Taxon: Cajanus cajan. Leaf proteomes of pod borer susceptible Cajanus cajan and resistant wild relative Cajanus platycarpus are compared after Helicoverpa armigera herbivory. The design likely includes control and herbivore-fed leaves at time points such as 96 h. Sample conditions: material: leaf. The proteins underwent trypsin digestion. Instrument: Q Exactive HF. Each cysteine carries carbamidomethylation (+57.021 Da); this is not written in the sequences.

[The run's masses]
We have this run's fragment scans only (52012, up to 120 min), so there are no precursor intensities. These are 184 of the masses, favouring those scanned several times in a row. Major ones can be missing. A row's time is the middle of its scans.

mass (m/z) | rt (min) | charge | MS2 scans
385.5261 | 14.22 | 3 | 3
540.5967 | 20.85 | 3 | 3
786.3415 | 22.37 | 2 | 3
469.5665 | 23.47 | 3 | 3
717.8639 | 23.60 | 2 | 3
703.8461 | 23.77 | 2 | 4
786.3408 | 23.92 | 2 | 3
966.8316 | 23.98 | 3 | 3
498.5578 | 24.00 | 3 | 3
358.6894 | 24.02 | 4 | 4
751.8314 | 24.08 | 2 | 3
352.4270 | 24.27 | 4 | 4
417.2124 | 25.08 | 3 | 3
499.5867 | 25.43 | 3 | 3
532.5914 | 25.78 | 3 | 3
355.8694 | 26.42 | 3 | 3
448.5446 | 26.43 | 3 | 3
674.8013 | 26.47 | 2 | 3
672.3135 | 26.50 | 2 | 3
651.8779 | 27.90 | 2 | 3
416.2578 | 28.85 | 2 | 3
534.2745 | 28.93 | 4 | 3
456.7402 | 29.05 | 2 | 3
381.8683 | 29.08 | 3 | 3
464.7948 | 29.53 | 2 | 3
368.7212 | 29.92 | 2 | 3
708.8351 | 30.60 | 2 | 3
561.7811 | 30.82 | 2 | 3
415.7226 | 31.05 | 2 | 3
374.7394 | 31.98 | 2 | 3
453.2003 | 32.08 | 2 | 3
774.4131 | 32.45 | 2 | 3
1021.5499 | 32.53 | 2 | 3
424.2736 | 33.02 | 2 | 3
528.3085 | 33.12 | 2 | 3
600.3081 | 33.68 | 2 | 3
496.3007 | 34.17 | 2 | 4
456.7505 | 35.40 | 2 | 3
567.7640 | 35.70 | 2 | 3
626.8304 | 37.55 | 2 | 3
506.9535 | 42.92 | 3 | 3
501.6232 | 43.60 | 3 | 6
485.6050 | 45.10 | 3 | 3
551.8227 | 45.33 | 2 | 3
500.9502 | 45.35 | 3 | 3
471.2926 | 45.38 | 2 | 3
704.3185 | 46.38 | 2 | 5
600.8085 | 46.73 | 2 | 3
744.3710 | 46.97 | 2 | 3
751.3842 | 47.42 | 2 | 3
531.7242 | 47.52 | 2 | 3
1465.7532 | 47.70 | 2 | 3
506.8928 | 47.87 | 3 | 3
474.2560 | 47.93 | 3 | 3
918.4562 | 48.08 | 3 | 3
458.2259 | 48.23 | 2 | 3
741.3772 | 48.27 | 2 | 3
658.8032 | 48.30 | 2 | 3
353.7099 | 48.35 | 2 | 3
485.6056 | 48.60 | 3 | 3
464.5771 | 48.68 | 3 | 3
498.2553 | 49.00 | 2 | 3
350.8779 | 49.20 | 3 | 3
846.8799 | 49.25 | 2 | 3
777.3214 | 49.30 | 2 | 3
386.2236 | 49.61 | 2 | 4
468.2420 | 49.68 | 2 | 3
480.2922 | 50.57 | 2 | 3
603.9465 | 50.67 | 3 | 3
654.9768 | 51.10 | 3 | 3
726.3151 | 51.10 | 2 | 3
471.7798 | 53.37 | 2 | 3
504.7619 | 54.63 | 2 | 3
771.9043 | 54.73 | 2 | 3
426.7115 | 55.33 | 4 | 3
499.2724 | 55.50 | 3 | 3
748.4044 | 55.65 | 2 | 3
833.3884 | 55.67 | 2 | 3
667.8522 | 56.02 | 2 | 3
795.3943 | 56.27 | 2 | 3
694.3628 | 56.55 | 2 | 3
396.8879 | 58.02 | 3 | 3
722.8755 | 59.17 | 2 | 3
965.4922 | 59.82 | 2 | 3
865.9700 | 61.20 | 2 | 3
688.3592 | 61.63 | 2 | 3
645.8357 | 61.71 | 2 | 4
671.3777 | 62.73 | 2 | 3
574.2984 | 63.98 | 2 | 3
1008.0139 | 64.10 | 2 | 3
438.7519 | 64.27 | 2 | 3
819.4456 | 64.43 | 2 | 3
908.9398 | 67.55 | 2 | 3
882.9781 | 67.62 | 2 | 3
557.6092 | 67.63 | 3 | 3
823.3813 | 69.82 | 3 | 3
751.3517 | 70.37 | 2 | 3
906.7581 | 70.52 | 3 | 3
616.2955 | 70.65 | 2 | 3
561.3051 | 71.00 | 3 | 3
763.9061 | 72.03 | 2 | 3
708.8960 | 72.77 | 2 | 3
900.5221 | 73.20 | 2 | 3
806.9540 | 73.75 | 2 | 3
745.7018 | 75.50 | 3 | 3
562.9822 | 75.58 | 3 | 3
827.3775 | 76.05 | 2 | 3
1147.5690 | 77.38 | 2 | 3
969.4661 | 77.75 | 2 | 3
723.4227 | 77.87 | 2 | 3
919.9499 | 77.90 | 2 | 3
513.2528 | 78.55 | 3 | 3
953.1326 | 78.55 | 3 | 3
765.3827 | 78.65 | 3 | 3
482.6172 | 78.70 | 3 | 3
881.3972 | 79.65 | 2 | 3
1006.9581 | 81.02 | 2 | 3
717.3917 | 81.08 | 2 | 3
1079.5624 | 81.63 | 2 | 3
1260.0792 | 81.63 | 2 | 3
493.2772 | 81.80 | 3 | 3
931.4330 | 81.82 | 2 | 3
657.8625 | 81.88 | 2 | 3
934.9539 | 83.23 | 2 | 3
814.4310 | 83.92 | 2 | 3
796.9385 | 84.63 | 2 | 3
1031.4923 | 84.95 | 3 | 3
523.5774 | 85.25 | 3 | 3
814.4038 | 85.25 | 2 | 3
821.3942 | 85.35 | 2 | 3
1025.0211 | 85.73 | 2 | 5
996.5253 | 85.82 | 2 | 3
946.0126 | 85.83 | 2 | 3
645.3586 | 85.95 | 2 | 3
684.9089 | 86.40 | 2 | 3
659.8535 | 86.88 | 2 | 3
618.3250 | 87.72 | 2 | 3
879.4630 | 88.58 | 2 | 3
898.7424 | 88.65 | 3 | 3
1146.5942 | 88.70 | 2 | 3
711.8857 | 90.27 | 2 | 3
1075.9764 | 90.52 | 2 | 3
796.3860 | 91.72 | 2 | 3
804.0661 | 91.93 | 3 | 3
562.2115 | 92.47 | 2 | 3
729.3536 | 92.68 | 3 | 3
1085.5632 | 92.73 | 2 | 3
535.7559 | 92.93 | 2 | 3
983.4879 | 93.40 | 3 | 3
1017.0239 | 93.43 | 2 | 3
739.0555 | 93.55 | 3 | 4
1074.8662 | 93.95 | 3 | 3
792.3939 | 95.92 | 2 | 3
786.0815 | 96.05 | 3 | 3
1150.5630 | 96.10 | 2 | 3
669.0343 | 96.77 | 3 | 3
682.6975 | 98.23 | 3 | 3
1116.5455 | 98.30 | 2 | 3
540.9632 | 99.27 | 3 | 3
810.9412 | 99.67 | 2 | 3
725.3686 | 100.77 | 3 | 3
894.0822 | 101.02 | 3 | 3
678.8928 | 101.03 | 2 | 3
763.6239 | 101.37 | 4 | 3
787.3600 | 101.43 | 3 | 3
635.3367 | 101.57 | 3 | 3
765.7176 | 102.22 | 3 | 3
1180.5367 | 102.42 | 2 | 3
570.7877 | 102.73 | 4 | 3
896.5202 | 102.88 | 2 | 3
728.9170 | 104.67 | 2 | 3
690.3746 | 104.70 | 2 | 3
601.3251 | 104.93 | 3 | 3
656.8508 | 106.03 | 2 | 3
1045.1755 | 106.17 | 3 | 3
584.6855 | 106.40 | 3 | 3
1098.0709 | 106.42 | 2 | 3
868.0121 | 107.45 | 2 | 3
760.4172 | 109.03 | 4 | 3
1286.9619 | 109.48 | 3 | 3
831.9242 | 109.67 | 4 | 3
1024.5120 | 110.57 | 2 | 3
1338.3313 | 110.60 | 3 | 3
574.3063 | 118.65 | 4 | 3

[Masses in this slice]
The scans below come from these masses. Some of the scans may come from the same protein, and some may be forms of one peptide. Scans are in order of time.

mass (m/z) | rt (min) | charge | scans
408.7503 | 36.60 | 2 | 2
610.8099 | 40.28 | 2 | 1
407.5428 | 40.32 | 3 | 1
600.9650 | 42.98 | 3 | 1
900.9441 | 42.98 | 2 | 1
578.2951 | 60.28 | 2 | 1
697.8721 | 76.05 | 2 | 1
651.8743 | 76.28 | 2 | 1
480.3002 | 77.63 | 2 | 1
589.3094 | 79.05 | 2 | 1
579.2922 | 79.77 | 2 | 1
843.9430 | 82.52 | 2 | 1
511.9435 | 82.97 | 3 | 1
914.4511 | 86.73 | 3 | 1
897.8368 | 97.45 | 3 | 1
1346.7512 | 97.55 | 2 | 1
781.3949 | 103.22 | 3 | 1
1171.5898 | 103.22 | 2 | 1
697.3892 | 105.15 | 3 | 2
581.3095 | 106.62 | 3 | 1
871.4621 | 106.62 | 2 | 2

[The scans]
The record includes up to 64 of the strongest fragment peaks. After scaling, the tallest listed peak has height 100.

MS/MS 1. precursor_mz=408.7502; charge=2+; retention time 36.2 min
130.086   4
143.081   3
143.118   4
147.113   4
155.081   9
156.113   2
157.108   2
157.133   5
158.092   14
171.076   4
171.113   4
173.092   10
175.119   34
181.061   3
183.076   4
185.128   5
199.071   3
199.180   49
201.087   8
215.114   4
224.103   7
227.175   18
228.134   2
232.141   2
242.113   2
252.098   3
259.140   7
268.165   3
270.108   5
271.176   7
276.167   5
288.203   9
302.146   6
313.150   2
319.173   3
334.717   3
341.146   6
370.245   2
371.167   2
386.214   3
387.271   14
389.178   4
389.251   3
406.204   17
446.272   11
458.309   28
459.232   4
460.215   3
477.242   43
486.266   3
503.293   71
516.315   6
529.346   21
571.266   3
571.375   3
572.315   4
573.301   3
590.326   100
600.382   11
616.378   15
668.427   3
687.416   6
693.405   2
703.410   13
Putative peptide: IIIASSGR
P(correct): 99%
Marked peaks: 157.108 -> y1-H2O, 157.133 -> int(IA-CO), 158.092 -> y1-NH3, 175.119 -> y1, 185.128 -> int(IA), 199.180 -> a2, 215.114 -> y2-NH3, 227.175 -> b2, 232.141 -> y2, 302.146 -> y3-NH3, 319.173 -> y3, 389.178 -> y4-NH3, 406.204 -> y4, 459.232 -> y5-H2O, 460.215 -> y5-NH3, 477.242 -> y5, 572.315 -> y6-H2O, 573.301 -> y6-NH3, 590.326 -> y6, 703.410 -> y7
Likely co-fragmented peptide: ESAAAVLR (2+), giving 288.203 -> y2, 387.271 -> y3, 458.309 -> y4, 529.346 -> y5, 600.382 -> y6, 687.416 -> y7

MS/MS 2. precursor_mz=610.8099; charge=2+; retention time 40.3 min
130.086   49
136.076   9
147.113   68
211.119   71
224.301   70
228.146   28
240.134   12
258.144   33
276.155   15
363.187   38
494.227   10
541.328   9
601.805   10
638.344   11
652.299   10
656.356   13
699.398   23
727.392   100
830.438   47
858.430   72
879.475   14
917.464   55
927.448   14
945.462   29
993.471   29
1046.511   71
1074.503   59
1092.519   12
Putative peptide: ARPMLSAMSEK
P(correct): 99%
Marked peaks: 130.086 -> y1-NH3, 147.113 -> y1, 211.119 -> b2-NH3, 228.146 -> b2, 258.144 -> y2-H2O, 276.155 -> y2, 363.187 -> y3, 494.227 -> y4, 601.805 -> precursor-H2O^2+, 638.344 -> b6-H2O, 652.299 -> y6, 656.356 -> b6, 699.398 -> a7, 727.392 -> b7, 830.438 -> a8, 858.430 -> b8, 917.464 -> a9, 927.448 -> b9-H2O, 945.462 -> b9, 993.471 -> y9, 1046.511 -> a10, 1074.503 -> b10

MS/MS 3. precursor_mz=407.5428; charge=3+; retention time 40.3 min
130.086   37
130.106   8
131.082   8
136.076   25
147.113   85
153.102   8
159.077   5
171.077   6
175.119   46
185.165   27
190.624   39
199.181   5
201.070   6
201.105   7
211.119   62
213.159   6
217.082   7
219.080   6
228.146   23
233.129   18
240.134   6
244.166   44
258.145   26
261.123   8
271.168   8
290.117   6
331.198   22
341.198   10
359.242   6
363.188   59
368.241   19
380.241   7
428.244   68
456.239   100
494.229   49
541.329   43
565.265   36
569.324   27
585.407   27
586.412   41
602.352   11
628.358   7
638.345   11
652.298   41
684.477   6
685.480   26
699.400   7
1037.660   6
Same neutral mass as scan 2, in a different charge state and at about the same time. The peaks in common include scan 2's b2, y1, y3, y4 and y6.
Putative peptide: ARPMLSAMSEK
P(correct): 99%
Marked peaks: 130.086 -> y1-NH3, 131.082 -> int(SA-CO), 147.113 -> y1, 159.077 -> int(SA), 201.070 -> int(MS-H2O), 211.119 -> b2-NH3, 217.082 -> int(SE), 219.080 -> int(MS), 228.146 -> b2, 258.145 -> y2-H2O, 290.117 -> int(SAM), 363.188 -> y3, 428.244 -> a4, 456.239 -> b4, 494.229 -> y4, 541.329 -> a5, 565.265 -> y5, 569.324 -> b5, 638.345 -> b6-H2O, 652.298 -> y6

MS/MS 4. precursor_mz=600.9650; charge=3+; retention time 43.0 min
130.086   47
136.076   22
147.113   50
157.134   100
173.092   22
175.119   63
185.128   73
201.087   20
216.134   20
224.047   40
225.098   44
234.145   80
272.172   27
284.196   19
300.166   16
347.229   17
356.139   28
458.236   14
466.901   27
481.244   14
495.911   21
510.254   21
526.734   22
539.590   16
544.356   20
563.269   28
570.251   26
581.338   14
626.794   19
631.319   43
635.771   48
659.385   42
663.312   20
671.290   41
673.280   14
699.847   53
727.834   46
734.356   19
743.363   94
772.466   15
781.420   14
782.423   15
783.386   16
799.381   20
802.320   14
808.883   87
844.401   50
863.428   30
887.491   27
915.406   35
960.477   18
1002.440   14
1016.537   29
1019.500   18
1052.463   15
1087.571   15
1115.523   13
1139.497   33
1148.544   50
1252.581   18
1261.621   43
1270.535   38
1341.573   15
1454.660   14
Putative peptide: LAMSHIEEREEEISK
P(correct): 99%
Marked peaks: 130.086 -> y1-NH3, 147.113 -> y1, 157.134 -> a2, 185.128 -> b2, 216.134 -> y2-H2O, 225.098 -> int(SH), 234.145 -> y2, 347.229 -> y3, 356.139 -> int(MSH), 495.911 -> y12^3+, 510.254 -> y8^2+, 539.590 -> y13^3+, 563.269 -> y14^3+, 631.319 -> y10^2+, 663.312 -> b11^2+, 699.847 -> y11^2+, 727.834 -> b12^2+, 734.356 -> y6, 743.363 -> y12^2+, 808.883 -> y13^2+, 844.401 -> y14^2+, 1019.500 -> y8, 1148.544 -> y9, 1261.621 -> y10, 1454.660 -> b12
Likely co-fragmented peptide: LAEDIDAAVKR (2+), giving 175.119 -> y1, 544.356 -> y5, 659.385 -> y6, 772.466 -> y7, 799.381 -> b8, 887.491 -> y8, 1016.537 -> y9, 1087.571 -> y10

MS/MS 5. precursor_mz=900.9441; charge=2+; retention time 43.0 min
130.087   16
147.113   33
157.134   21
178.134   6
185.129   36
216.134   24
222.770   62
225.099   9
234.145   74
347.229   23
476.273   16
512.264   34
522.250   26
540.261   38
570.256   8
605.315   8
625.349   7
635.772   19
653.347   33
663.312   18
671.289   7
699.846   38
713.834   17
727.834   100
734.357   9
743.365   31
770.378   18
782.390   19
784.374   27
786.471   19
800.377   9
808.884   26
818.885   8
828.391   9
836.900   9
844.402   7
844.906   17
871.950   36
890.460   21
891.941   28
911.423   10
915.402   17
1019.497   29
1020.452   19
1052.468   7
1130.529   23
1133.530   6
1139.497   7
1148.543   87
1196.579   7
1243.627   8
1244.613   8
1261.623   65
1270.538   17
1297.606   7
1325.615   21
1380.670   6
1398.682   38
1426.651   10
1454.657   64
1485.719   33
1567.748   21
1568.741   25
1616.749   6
Same neutral mass as scan 4, at another charge and at about the same time. Shared peaks include scan 4's y6, y8, y9, y10, y11^2+, y12^2+, y13^2+ and y14^2+.
Putative peptide: LAMSHIEEREEEISK
P(correct): 99%
Marked peaks: 130.087 -> y1-NH3, 147.113 -> y1, 157.134 -> a2, 185.129 -> b2, 216.134 -> y2-H2O, 225.099 -> int(SH), 234.145 -> y2, 347.229 -> y3, 476.273 -> y4, 512.264 -> a5, 522.250 -> b5-H2O, 540.261 -> b5, 605.315 -> y5, 625.349 -> a6, 653.347 -> b6, 663.312 -> b11^2+, 699.846 -> y11^2+, 727.834 -> b12^2+, 734.357 -> y6, 743.365 -> y12^2+, 782.390 -> b7, 784.374 -> b13^2+, 800.377 -> y13-NH3^2+, 808.884 -> y13^2+, 818.885 -> b14-H2O^2+, 844.402 -> y14^2+, 890.460 -> y7, 891.941 -> precursor-H2O^2+, 911.423 -> b8, 1019.497 -> y8, 1130.529 -> y9-H2O, 1148.543 -> y9, 1196.579 -> b10, 1243.627 -> y10-H2O, 1244.613 -> y10-NH3, 1261.623 -> y10, 1325.615 -> b11, 1380.670 -> y11-H2O, 1398.682 -> y11, 1454.657 -> b12, 1485.719 -> y12, 1567.748 -> b13, 1568.741 -> b13 13C, 1616.749 -> y13

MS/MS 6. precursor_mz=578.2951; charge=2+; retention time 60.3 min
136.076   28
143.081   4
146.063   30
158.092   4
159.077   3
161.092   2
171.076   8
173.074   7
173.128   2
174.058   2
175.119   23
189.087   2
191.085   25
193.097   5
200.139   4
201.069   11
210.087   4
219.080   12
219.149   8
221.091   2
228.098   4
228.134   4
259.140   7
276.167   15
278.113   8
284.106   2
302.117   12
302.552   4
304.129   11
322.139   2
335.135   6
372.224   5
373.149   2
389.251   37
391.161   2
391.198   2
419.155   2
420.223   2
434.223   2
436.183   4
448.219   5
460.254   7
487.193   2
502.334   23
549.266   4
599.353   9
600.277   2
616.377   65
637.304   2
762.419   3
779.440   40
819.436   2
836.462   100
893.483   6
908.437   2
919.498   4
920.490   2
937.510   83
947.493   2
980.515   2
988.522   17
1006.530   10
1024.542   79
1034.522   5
Putative peptide: MSTGYNILTR
P(correct): 99%
Marked peaks: 136.076 -> Imm-Y, 158.092 -> y1-NH3, 159.077 -> int(TG), 161.092 -> int(ST-CO), 171.076 -> int(ST-H2O), 175.119 -> y1, 189.087 -> int(ST), 191.085 -> a2, 193.097 -> int(GY-CO), 200.139 -> int(NI-CO), 201.069 -> b2-H2O, 219.080 -> b2, 221.091 -> int(GY), 228.134 -> int(NI), 259.140 -> y2-NH3, 276.167 -> y2, 278.113 -> int(YN), 302.117 -> b3-H2O, 304.129 -> int(TGY-H2O), 322.139 -> int(TGY), 335.135 -> int(GYN), 372.224 -> y3-NH3, 389.251 -> y3, 391.198 -> int(YNI), 436.183 -> int(TGYN), 448.219 -> int(GYNI), 460.254 -> y8-H2O^2+, 502.334 -> y4, 599.353 -> y5-NH3, 616.377 -> y5, 762.419 -> y6-NH3, 779.440 -> y6, 819.436 -> y7-NH3, 836.462 -> y7, 919.498 -> y8-H2O, 920.490 -> y8-NH3, 937.510 -> y8, 1006.530 -> y9-H2O, 1024.542 -> y9

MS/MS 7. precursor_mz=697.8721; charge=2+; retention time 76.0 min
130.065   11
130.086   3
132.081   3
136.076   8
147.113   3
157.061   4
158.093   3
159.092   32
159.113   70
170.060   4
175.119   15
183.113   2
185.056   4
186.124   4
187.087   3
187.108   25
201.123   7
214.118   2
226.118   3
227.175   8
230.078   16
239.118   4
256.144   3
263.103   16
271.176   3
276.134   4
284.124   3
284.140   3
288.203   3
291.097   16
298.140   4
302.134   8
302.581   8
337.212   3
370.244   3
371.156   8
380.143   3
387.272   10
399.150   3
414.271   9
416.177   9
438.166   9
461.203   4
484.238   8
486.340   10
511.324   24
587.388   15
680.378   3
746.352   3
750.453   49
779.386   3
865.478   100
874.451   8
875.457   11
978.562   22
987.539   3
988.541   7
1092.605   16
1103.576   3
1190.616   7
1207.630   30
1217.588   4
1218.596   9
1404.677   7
Putative peptide: SVDNIDYTVVLR at M+1
P(correct): 99%
Marked peaks: 136.076 -> Imm-Y, 158.093 -> y1-NH3, 159.113 -> a2, 175.119 -> y1, 183.113 -> int(TV-H2O), 187.108 -> b2, 201.123 -> int(TV), 230.078 -> int(DN), 271.176 -> y2-NH3, 284.124 -> b3-H2O, 288.203 -> y2, 302.134 -> b3, 370.244 -> y3-NH3, 380.143 -> int(DYT), 387.272 -> y3, 399.150 -> b4-NH3, 416.177 -> b4, 486.340 -> y4, 587.388 -> y5, 750.453 -> y6, 865.478 -> y7, 978.562 -> y8, 1092.605 -> y9, 1190.616 -> y10-NH3, 1207.630 -> y10

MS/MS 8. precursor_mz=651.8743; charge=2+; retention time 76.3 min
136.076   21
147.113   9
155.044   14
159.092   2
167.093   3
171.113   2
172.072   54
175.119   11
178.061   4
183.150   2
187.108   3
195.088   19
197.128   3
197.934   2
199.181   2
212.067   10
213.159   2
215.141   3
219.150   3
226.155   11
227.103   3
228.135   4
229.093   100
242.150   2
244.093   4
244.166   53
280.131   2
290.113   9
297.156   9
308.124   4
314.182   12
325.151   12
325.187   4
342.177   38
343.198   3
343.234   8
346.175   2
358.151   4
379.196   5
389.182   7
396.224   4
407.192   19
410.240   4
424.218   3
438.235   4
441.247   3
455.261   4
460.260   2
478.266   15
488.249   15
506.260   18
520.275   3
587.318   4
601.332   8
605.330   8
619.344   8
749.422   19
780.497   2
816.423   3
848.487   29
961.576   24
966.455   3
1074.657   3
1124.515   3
Putative peptide: NGGLIVVGSYVPK
P(correct): 99%
Marked peaks: 136.076 -> Imm-Y, 147.113 -> y1, 155.044 -> b2-NH3, 171.113 -> int(GL), 172.072 -> b2, 197.128 -> int(VP), 212.067 -> b3-NH3, 213.159 -> int(IV), 226.155 -> y2-H2O, 228.135 -> int(GGL), 229.093 -> b3, 244.166 -> y2, 290.113 -> int(GSY-H2O), 308.124 -> int(GSY), 314.182 -> a4, 325.151 -> b4-NH3, 342.177 -> b4, 343.198 -> int(VVGS), 343.234 -> y3, 407.192 -> int(VGSY), 438.235 -> b5-NH3, 455.261 -> b5, 749.422 -> y7, 848.487 -> y8, 961.576 -> y9, 1074.657 -> y10

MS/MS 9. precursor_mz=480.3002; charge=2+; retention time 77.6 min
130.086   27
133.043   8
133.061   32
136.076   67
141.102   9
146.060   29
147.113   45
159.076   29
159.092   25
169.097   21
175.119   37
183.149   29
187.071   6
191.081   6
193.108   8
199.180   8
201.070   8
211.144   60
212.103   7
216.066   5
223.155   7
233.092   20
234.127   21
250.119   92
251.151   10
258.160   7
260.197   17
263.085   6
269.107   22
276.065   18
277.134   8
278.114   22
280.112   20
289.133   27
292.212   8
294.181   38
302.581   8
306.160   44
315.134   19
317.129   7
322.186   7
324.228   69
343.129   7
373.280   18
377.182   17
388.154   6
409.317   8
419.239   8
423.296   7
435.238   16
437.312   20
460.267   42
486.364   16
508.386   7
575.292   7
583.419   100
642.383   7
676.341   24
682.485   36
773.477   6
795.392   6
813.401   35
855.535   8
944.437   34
Putative peptide: NYVPILLK
P(correct): 99%
Marked peaks: 130.086 -> y1-NH3, 136.076 -> Imm-Y, 147.113 -> y1, 250.119 -> a2, 260.197 -> y2, 278.114 -> b2, 292.212 -> y5^2+, 324.228 -> int(PIL), 373.280 -> y3, 377.182 -> b3, 423.296 -> int(VPIL), 437.312 -> int(PILL), 486.364 -> y4, 583.419 -> y5, 682.485 -> y6

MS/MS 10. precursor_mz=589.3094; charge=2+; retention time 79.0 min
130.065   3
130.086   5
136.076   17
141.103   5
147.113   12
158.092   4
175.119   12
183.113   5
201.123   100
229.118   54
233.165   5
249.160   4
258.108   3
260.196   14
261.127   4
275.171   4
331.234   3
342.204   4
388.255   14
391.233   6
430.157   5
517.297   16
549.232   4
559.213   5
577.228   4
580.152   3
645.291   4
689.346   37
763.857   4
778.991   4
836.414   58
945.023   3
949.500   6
Putative peptide: DLIFGDEGALK
P(correct): 99%
Marked peaks: 130.086 -> y1-NH3, 147.113 -> y1, 201.123 -> a2, 229.118 -> b2, 258.108 -> int(EGA), 260.196 -> y2, 331.234 -> y3, 342.204 -> b3, 388.255 -> y4, 517.297 -> y5, 689.346 -> y7, 836.414 -> y8, 949.500 -> y9

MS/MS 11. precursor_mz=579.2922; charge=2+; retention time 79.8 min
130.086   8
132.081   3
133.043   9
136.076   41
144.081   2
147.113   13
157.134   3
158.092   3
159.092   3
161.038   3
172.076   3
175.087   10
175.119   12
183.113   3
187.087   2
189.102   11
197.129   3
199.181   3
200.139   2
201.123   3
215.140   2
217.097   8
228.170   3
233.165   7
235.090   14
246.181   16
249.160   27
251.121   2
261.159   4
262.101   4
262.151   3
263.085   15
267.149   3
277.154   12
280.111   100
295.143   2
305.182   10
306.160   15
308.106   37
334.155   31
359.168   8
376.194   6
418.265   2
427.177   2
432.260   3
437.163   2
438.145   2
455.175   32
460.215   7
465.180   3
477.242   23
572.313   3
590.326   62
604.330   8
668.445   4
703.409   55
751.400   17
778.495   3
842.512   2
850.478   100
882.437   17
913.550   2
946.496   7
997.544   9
Putative peptide: CFFILTNSR
P(correct): 99%
Marked peaks: 133.043 -> a1, 158.092 -> y1-NH3, 175.119 -> y1, 197.129 -> int(LT-H2O), 215.140 -> int(LT), 233.165 -> int(FI-CO), 261.159 -> int(FI), 262.151 -> y2, 267.149 -> int(FF-CO), 280.111 -> a2, 295.143 -> int(FF), 308.106 -> b2, 359.168 -> y3-NH3, 376.194 -> y3, 427.177 -> a3, 437.163 -> b3-H2O, 455.175 -> b3, 460.215 -> y4-NH3, 477.242 -> y4, 572.313 -> y5-H2O, 590.326 -> y5, 703.409 -> y6, 850.478 -> y7, 997.544 -> y8

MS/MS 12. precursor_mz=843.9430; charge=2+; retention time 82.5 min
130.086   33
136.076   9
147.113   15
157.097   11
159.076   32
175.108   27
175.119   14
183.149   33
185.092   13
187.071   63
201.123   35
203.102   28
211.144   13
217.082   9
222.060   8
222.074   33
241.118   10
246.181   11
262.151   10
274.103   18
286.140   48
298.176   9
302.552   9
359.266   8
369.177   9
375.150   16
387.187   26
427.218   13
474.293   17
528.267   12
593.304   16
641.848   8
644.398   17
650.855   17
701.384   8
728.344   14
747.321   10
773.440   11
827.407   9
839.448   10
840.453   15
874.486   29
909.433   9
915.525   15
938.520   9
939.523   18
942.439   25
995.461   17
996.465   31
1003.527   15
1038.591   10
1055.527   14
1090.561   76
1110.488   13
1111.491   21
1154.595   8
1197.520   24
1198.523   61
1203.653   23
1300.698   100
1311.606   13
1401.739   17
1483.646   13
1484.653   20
Putative peptide: DAVTPLSETEAVDLVK
P(correct): 99%
Marked peaks: 130.086 -> y1-NH3, 147.113 -> y1, 159.076 -> a2, 183.149 -> int(PL-CO), 187.071 -> b2, 201.123 -> int(VT), 211.144 -> int(PL), 217.082 -> int(SE), 246.181 -> y2, 286.140 -> b3, 298.176 -> int(VTP), 359.266 -> y3, 369.177 -> b4-H2O, 387.187 -> b4, 427.218 -> int(PLSE), 474.293 -> y4, 528.267 -> int(PLSET), 641.848 -> y12-H2O^2+, 644.398 -> y6, 650.855 -> y12^2+, 701.384 -> y13^2+, 773.440 -> y7, 874.486 -> y8, 1003.527 -> y9, 1090.561 -> y10, 1203.653 -> y11, 1300.698 -> y12, 1401.739 -> y13

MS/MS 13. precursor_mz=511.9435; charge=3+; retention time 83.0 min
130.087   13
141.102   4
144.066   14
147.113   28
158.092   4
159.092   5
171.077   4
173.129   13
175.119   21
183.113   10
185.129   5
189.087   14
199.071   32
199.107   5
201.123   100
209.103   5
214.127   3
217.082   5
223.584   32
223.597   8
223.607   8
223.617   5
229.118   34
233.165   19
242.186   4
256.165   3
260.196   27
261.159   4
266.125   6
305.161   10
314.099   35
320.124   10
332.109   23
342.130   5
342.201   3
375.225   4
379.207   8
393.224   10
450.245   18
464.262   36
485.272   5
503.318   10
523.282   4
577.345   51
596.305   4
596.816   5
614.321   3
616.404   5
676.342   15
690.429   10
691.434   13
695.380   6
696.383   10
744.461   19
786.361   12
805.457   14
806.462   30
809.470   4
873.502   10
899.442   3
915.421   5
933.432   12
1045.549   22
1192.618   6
Compared with scan 10, this peptide measures about 356.20 Da heavier. The peaks in common include that scan's b2, b3, y1 and y2. Moved by the same mass: that scan's y4 to 744.461 (y7 here), y5 to 873.502 (y8 here), y7 to 1045.549 (y10 here), y8 to 1192.618 (y11 here).
Putative peptide: DLIFGDEGALKDLK
P(correct): 99%
Marked peaks: 130.087 -> y1-NH3, 147.113 -> y1, 201.123 -> a2, 229.118 -> b2, 242.186 -> y2-H2O, 260.196 -> y2, 320.124 -> int(FGD), 342.201 -> b3, 375.225 -> y3, 503.318 -> y4, 523.282 -> y10^2+, 596.816 -> y11^2+, 616.404 -> y5, 744.461 -> y7, 873.502 -> y8, 1045.549 -> y10, 1192.618 -> y11
Likely co-fragmented peptide: DTDILAAFR (2+), giving 175.119 -> y1, 217.082 -> b2, 332.109 -> b3, 393.224 -> y3, 464.262 -> y4, 577.345 -> y5, 690.429 -> y6, 805.457 -> y7

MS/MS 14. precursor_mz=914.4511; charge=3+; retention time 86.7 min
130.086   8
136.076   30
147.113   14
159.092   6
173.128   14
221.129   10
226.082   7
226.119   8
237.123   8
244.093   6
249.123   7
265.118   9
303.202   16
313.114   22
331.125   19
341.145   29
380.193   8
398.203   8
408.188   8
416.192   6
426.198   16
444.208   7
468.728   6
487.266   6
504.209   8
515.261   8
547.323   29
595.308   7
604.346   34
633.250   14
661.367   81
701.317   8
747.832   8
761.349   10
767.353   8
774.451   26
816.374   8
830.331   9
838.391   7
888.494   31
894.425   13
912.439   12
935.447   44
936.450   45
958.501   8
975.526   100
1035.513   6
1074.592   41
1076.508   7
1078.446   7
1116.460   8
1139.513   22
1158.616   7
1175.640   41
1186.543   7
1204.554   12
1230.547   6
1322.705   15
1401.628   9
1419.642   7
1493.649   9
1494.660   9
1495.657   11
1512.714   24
Putative peptide: YTIGDIHYVNDSDVLVPAGDTEFAK at M+2
P(correct): 85%
Other possibilities: anything else (confidence 15%)
Marked peaks: 130.086 -> y1-NH3, 136.076 -> Imm-Y, 147.113 -> y1, 237.123 -> a2, 265.118 -> b2, 595.308 -> y5, 767.353 -> y7, 838.391 -> y8, 894.425 -> b16-NH3^2+, 935.447 -> y9, 936.450 -> y9 13C, 1493.649 -> b13, 1494.660 -> b13 13C, 1495.657 -> b13 13C2

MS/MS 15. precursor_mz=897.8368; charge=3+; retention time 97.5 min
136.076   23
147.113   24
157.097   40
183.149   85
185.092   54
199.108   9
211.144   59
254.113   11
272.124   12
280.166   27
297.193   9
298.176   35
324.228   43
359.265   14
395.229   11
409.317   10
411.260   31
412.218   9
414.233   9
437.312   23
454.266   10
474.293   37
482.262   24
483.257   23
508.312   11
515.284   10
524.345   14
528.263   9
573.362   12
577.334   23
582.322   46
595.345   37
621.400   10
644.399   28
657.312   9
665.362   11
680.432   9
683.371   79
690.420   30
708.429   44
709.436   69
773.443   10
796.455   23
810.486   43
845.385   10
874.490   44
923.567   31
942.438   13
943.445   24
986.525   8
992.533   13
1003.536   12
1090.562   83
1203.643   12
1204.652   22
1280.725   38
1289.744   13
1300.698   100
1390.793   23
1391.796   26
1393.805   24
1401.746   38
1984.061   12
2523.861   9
Putative peptide: SPSPLLLPAKDAVTPLSETEAVDLVK at M+1
P(correct): 99%
Marked peaks: 147.113 -> y1, 157.097 -> a2, 183.149 -> int(PL-CO), 185.092 -> b2, 199.108 -> int(TP), 211.144 -> int(PL), 254.113 -> b3-H2O, 272.124 -> b3, 280.166 -> int(SPL-H2O), 297.193 -> int(PAK), 298.176 -> int(SPL), 324.228 -> int(PLL), 359.265 -> y3, 395.229 -> int(PSPL), 411.260 -> int(SPLL), 412.218 -> int(PAKD), 414.233 -> int(KDAV), 437.312 -> int(PLLL), 454.266 -> a5, 474.293 -> y4, 482.262 -> b5, 483.257 -> int(PAKDA), 508.312 -> int(PSPLL), 528.263 -> int(PLSET), 573.362 -> y5, 577.334 -> b6-H2O, 582.322 -> int(PAKDAV), 595.345 -> b6, 621.400 -> int(PSPLLL), 644.399 -> y6, 657.312 -> int(PLSETE), 680.432 -> a7, 690.420 -> b7-H2O, 708.429 -> b7, 709.436 -> b7 13C, 773.443 -> y7, 874.490 -> y8, 1003.536 -> y9, 1090.562 -> y10, 1203.643 -> y11, 1204.652 -> y11 13C, 1289.744 -> b13, 1300.698 -> y12, 1390.793 -> b14, 1391.796 -> b14 13C, 1401.746 -> y13

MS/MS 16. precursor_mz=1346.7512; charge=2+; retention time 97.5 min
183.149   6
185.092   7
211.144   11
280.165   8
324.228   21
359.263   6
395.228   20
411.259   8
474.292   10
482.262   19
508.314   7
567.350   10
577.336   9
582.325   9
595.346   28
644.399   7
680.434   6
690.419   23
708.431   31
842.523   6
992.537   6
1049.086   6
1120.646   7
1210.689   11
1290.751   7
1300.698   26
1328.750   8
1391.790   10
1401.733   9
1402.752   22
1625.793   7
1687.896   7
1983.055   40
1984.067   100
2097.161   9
Putative peptide: SPSPLLLPAKDAVTPLSETEAVDLVK at M+2
P(correct): 90%
Marked peaks: 183.149 -> int(PL-CO), 185.092 -> b2, 211.144 -> int(PL), 324.228 -> int(PLL), 359.263 -> y3, 395.228 -> int(PSPL), 411.259 -> int(SPLL), 474.292 -> y4, 482.262 -> b5, 508.314 -> int(PSPLL), 567.350 -> a6, 577.336 -> b6-H2O, 582.325 -> int(PAKDAV), 595.346 -> b6, 644.399 -> y6, 680.434 -> a7, 690.419 -> b7-H2O, 708.431 -> b7, 1300.698 -> y12, 1401.733 -> y13, 1983.055 -> y19, 1984.067 -> y19 13C

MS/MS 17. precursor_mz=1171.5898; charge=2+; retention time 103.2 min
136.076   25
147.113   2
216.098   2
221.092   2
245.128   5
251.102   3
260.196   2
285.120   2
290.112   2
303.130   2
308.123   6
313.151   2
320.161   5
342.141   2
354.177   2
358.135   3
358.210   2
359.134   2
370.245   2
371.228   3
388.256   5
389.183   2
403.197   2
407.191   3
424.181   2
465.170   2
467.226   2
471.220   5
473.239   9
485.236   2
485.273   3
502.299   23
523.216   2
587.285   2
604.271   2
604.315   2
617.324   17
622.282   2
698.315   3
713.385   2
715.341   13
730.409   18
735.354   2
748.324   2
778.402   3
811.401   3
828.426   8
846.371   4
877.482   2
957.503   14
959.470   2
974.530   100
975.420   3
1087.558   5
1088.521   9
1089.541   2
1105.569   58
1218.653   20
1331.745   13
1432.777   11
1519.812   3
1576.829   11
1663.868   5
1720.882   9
Putative peptide: VGYSSQGSGSTLIMPFLDNQLK
P(correct): 99%
Marked peaks: 136.076 -> Imm-Y, 147.113 -> y1, 216.098 -> int(SQ), 221.092 -> int(GY), 245.128 -> int(PF), 251.102 -> int(YS), 260.196 -> y2, 285.120 -> int(SSQ-H2O), 290.112 -> int(GYS-H2O), 303.130 -> int(SSQ), 308.123 -> int(GYS), 320.161 -> b3, 358.135 -> int(DNQ), 358.210 -> int(PFL), 370.245 -> y3-H2O, 371.228 -> y3-NH3, 388.256 -> y3, 389.183 -> b4-H2O, 407.191 -> b4, 471.220 -> int(LDNQ), 473.239 -> int(PFLD), 485.273 -> y4-NH3, 502.299 -> y4, 587.285 -> int(PFLDN), 604.271 -> b6-H2O, 617.324 -> y5, 622.282 -> b6, 713.385 -> y6-NH3, 715.341 -> int(PFLDNQ), 730.409 -> y6, 748.324 -> b8-H2O, 877.482 -> y7, 957.503 -> y8-NH3, 974.530 -> y8, 1087.558 -> y9-H2O, 1105.569 -> y9, 1218.653 -> y10, 1331.745 -> y11, 1432.777 -> y12, 1519.812 -> y13, 1576.829 -> y14, 1663.868 -> y15, 1720.882 -> y16

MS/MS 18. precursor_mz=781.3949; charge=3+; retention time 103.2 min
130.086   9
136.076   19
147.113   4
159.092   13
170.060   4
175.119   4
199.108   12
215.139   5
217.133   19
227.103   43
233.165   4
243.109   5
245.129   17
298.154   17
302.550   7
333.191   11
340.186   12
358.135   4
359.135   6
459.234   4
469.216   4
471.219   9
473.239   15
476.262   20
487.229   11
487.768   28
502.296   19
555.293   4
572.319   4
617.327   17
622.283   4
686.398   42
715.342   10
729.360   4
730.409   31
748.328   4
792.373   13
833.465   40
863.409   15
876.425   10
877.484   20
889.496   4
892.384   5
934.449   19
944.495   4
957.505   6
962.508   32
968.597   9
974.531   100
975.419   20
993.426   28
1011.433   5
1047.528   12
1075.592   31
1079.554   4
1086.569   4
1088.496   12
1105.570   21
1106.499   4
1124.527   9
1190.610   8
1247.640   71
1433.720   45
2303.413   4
Same neutral mass as scan 17, at another charge and at about the same time. The peaks in common include scan 17's b6, y1, y4, y5, y6, y7, y8 and y9.
Putative peptide: VGYSSQGSGSTLIMPFLDNQLK
P(correct): 90%
Marked peaks: 130.086 -> y1-NH3, 136.076 -> Imm-Y, 147.113 -> y1, 358.135 -> int(DNQ), 471.219 -> int(LDNQ), 473.239 -> int(PFLD), 487.768 -> y8^2+, 502.296 -> y4, 617.327 -> y5, 622.283 -> b6, 715.342 -> int(PFLDNQ), 730.409 -> y6, 748.328 -> b8-H2O, 877.484 -> y7, 892.384 -> b10-H2O, 957.505 -> y8-NH3, 974.531 -> y8, 993.426 -> b11-H2O, 1011.433 -> b11, 1105.570 -> y9, 1106.499 -> b12-H2O, 1124.527 -> b12
Likely co-fragmented peptide: KWGDIEFPLPFGR (2+), giving 175.119 -> y1, 476.262 -> y4, 487.229 -> b4, 686.398 -> y6, 729.360 -> b6, 833.465 -> y7, 876.425 -> b7, 962.508 -> y8, 1075.592 -> y9, 1086.569 -> b9, 1247.640 -> y11, 1433.720 -> y12

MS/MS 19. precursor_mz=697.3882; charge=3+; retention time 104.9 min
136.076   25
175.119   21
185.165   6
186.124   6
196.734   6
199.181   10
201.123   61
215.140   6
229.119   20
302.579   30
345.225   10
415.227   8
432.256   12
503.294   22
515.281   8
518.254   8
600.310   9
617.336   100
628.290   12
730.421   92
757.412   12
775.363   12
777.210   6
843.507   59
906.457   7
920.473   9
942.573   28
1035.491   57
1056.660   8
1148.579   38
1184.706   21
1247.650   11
Putative peptide: DIYTGDKLEIVILNASGIR
P(correct): 99%
Marked peaks: 136.076 -> Imm-Y, 175.119 -> y1, 201.123 -> a2, 229.119 -> b2, 345.225 -> y3, 415.227 -> y4-NH3, 432.256 -> y4, 503.294 -> y5, 518.254 -> b9^2+, 600.310 -> y6-NH3, 617.336 -> y6, 730.421 -> y7, 775.363 -> b7-H2O, 843.507 -> y8, 906.457 -> b8, 942.573 -> y9, 1035.491 -> b9, 1148.579 -> b10, 1184.706 -> y11, 1247.650 -> b11

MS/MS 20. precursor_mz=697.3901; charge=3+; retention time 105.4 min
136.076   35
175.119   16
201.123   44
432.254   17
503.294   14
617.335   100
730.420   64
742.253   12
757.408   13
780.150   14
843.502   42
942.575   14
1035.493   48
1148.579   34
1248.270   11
The same precursor as scan 19. Recurring here: scan 19's b10, y1, y4, y5, y6, y7, y8 and y9.
Putative peptide: DIYTGDKLEIVILNASGIR
P(correct): 90%
Marked peaks: 136.076 -> Imm-Y, 175.119 -> y1, 201.123 -> a2, 432.254 -> y4, 503.294 -> y5, 617.335 -> y6, 730.420 -> y7, 843.502 -> y8, 942.575 -> y9, 1035.493 -> b9, 1148.579 -> b10

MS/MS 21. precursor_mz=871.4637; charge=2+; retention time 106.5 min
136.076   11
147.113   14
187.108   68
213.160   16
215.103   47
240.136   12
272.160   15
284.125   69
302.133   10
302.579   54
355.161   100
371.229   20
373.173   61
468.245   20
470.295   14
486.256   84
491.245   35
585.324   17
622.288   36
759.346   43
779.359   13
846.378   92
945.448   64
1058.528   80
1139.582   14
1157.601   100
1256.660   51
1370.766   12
Putative peptide: DVSALVVLVSHMDQTK
P(correct): 99%
Marked peaks: 147.113 -> y1, 187.108 -> a2, 213.160 -> int(LV), 215.103 -> b2, 272.160 -> int(SAL), 284.125 -> b3-H2O, 302.133 -> b3, 355.161 -> b4-H2O, 371.229 -> int(VSAL), 373.173 -> b4, 468.245 -> b5-H2O, 486.256 -> b5, 491.245 -> y4, 585.324 -> b6, 622.288 -> y5, 759.346 -> y6, 846.378 -> y7, 945.448 -> y8, 1058.528 -> y9, 1139.582 -> y10-H2O, 1157.601 -> y10, 1256.660 -> y11

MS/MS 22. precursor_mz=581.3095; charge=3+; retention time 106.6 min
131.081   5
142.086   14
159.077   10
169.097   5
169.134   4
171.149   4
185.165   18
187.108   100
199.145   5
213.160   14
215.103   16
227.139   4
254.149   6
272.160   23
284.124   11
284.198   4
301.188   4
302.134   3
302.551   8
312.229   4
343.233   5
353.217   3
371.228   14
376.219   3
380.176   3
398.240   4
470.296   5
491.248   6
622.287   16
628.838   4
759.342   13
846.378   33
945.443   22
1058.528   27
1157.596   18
The same neutral mass as scan 21, in a different charge state and at about the same time. Recurring here: that scan's b3, y4, y5, y6, y7, y8, y9 and y10.
Putative peptide: DVSALVVLVSHMDQTK
P(correct): 99%
Marked peaks: 131.081 -> int(SA-CO), 159.077 -> int(SA), 171.149 -> int(VV-CO), 185.165 -> int(LV-CO), 187.108 -> a2, 199.145 -> int(VV), 213.160 -> int(LV), 215.103 -> b2, 254.149 -> int(SAL-H2O), 272.160 -> int(SAL), 284.124 -> b3-H2O, 284.198 -> int(ALV), 302.134 -> b3, 312.229 -> int(LVV), 371.228 -> int(VSAL), 376.219 -> y3, 380.176 -> y6^2+, 491.248 -> y4, 622.287 -> y5, 628.838 -> y11^2+, 759.342 -> y6, 846.378 -> y7, 945.443 -> y8, 1058.528 -> y9, 1157.596 -> y10

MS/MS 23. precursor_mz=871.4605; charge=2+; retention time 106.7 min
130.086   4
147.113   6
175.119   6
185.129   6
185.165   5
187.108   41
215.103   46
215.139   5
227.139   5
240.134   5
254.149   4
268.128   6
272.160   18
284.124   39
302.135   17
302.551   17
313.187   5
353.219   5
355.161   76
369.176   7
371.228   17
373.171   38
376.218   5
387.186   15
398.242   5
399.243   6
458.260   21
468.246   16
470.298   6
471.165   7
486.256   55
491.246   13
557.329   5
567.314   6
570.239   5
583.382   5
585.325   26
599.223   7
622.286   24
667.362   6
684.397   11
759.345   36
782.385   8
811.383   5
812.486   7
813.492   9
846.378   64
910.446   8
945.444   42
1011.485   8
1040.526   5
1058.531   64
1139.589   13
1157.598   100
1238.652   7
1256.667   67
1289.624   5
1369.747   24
Same neutral mass as scan 22, in a different charge state and at about the same time. The peaks in common include scan 22's y3, y4, y5, y6, y7, y8, y9 and y10.
Putative peptide: DVSALVVLVSHMDQTK
P(correct): 99%
Marked peaks: 130.086 -> y1-NH3, 147.113 -> y1, 185.129 -> int(AL), 187.108 -> a2, 215.103 -> b2, 254.149 -> int(SAL-H2O), 272.160 -> int(SAL), 284.124 -> b3-H2O, 302.135 -> b3, 355.161 -> b4-H2O, 371.228 -> int(VSAL), 373.171 -> b4, 376.218 -> y3, 458.260 -> a5, 468.246 -> b5-H2O, 471.165 -> int(SHMD), 486.256 -> b5, 491.246 -> y4, 557.329 -> a6, 567.314 -> b6-H2O, 585.325 -> b6, 622.286 -> y5, 684.397 -> b7, 759.345 -> y6, 846.378 -> y7, 945.444 -> y8, 1040.526 -> y9-H2O, 1058.531 -> y9, 1139.589 -> y10-H2O, 1157.598 -> y10, 1238.652 -> y11-H2O, 1256.667 -> y11, 1369.747 -> y12

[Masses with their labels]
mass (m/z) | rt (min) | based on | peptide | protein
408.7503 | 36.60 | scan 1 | IIIASSGR | D-tagatose-1,6-bisphosphate aldolase subunit gatY (A0A151TEK4)
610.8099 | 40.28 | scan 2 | ARPMLSAMSEK | D-tagatose-1,6-bisphosphate aldolase subunit gatY (A0A151TEK4)
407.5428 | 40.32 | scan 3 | ARPMLSAMSEK | D-tagatose-1,6-bisphosphate aldolase subunit gatY (A0A151TEK4)
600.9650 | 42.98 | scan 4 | LAMSHIEEREEEISK | D-tagatose-1,6-bisphosphate aldolase subunit gatY (A0A151TEK4)
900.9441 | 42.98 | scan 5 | LAMSHIEEREEEISK | D-tagatose-1,6-bisphosphate aldolase subunit gatY (A0A151TEK4)
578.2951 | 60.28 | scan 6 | MSTGYNILTR | Proteasome subunit beta (A0A151TBQ9)
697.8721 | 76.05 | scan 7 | SVDNIDYTVVLR at M+1 | D-tagatose-1,6-bisphosphate aldolase subunit gatY (A0A151TEK4)
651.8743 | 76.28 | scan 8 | NGGLIVVGSYVPK | D-tagatose-1,6-bisphosphate aldolase subunit gatY (A0A151TEK4)
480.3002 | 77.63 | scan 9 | NYVPILLK | D-tagatose-1,6-bisphosphate aldolase subunit gatY (A0A151TEK4)
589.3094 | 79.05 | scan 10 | DLIFGDEGALK | D-tagatose-1,6-bisphosphate aldolase subunit gatY (A0A151TEK4)
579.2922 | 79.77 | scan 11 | CFFILTNSR | D-tagatose-1,6-bisphosphate aldolase subunit gatY (A0A151TEK4)
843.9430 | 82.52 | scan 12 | DAVTPLSETEAVDLVK | Proteasome subunit beta (A0A151TBQ9)
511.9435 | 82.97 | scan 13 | DLIFGDEGALKDLK | D-tagatose-1,6-bisphosphate aldolase subunit gatY (A0A151TEK4)
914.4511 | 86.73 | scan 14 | YTIGDIHYVNDSDVLVPAGDTEFAK at M+2 | D-tagatose-1,6-bisphosphate aldolase subunit gatY (A0A151TEK4)
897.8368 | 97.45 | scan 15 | SPSPLLLPAKDAVTPLSETEAVDLVK at M+1 | Proteasome subunit beta (A0A151TBQ9)
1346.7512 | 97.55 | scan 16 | SPSPLLLPAKDAVTPLSETEAVDLVK at M+2 | Proteasome subunit beta (A0A151TBQ9)
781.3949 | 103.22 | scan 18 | VGYSSQGSGSTLIMPFLDNQLK | Proteasome subunit beta (A0A151TBQ9)
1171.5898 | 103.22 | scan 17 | VGYSSQGSGSTLIMPFLDNQLK | Proteasome subunit beta (A0A151TBQ9)
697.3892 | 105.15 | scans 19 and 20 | DIYTGDKLEIVILNASGIR | Proteasome subunit beta (A0A151TBQ9)
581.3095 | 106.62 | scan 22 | DVSALVVLVSHMDQTK | D-tagatose-1,6-bisphosphate aldolase subunit gatY (A0A151TEK4)
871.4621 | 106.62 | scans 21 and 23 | DVSALVVLVSHMDQTK | D-tagatose-1,6-bisphosphate aldolase subunit gatY (A0A151TEK4)

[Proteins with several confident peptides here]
- Scans 1, 2, 3, 4, 5, 7, 8, 9, 10, 11, 13, 14, 21, 22 and 23: 11 peptides of D-tagatose-1,6-bisphosphate aldolase subunit gatY (KK1_011726, A0A151TEK4). These scans cover residues 2-31, 80-87, 94-104, 166-173, 636-644, 668-679, 717-741, 850-862 and 888-902 of its 1359 residues.
- Scans 6, 12, 15, 16, 17, 18, 19 and 20: 5 peptides of Proteasome subunit beta (KK1_019077, A0A151TBQ9). These scans cover residues 35-44, 139-186 and 196-214 of its 223 residues.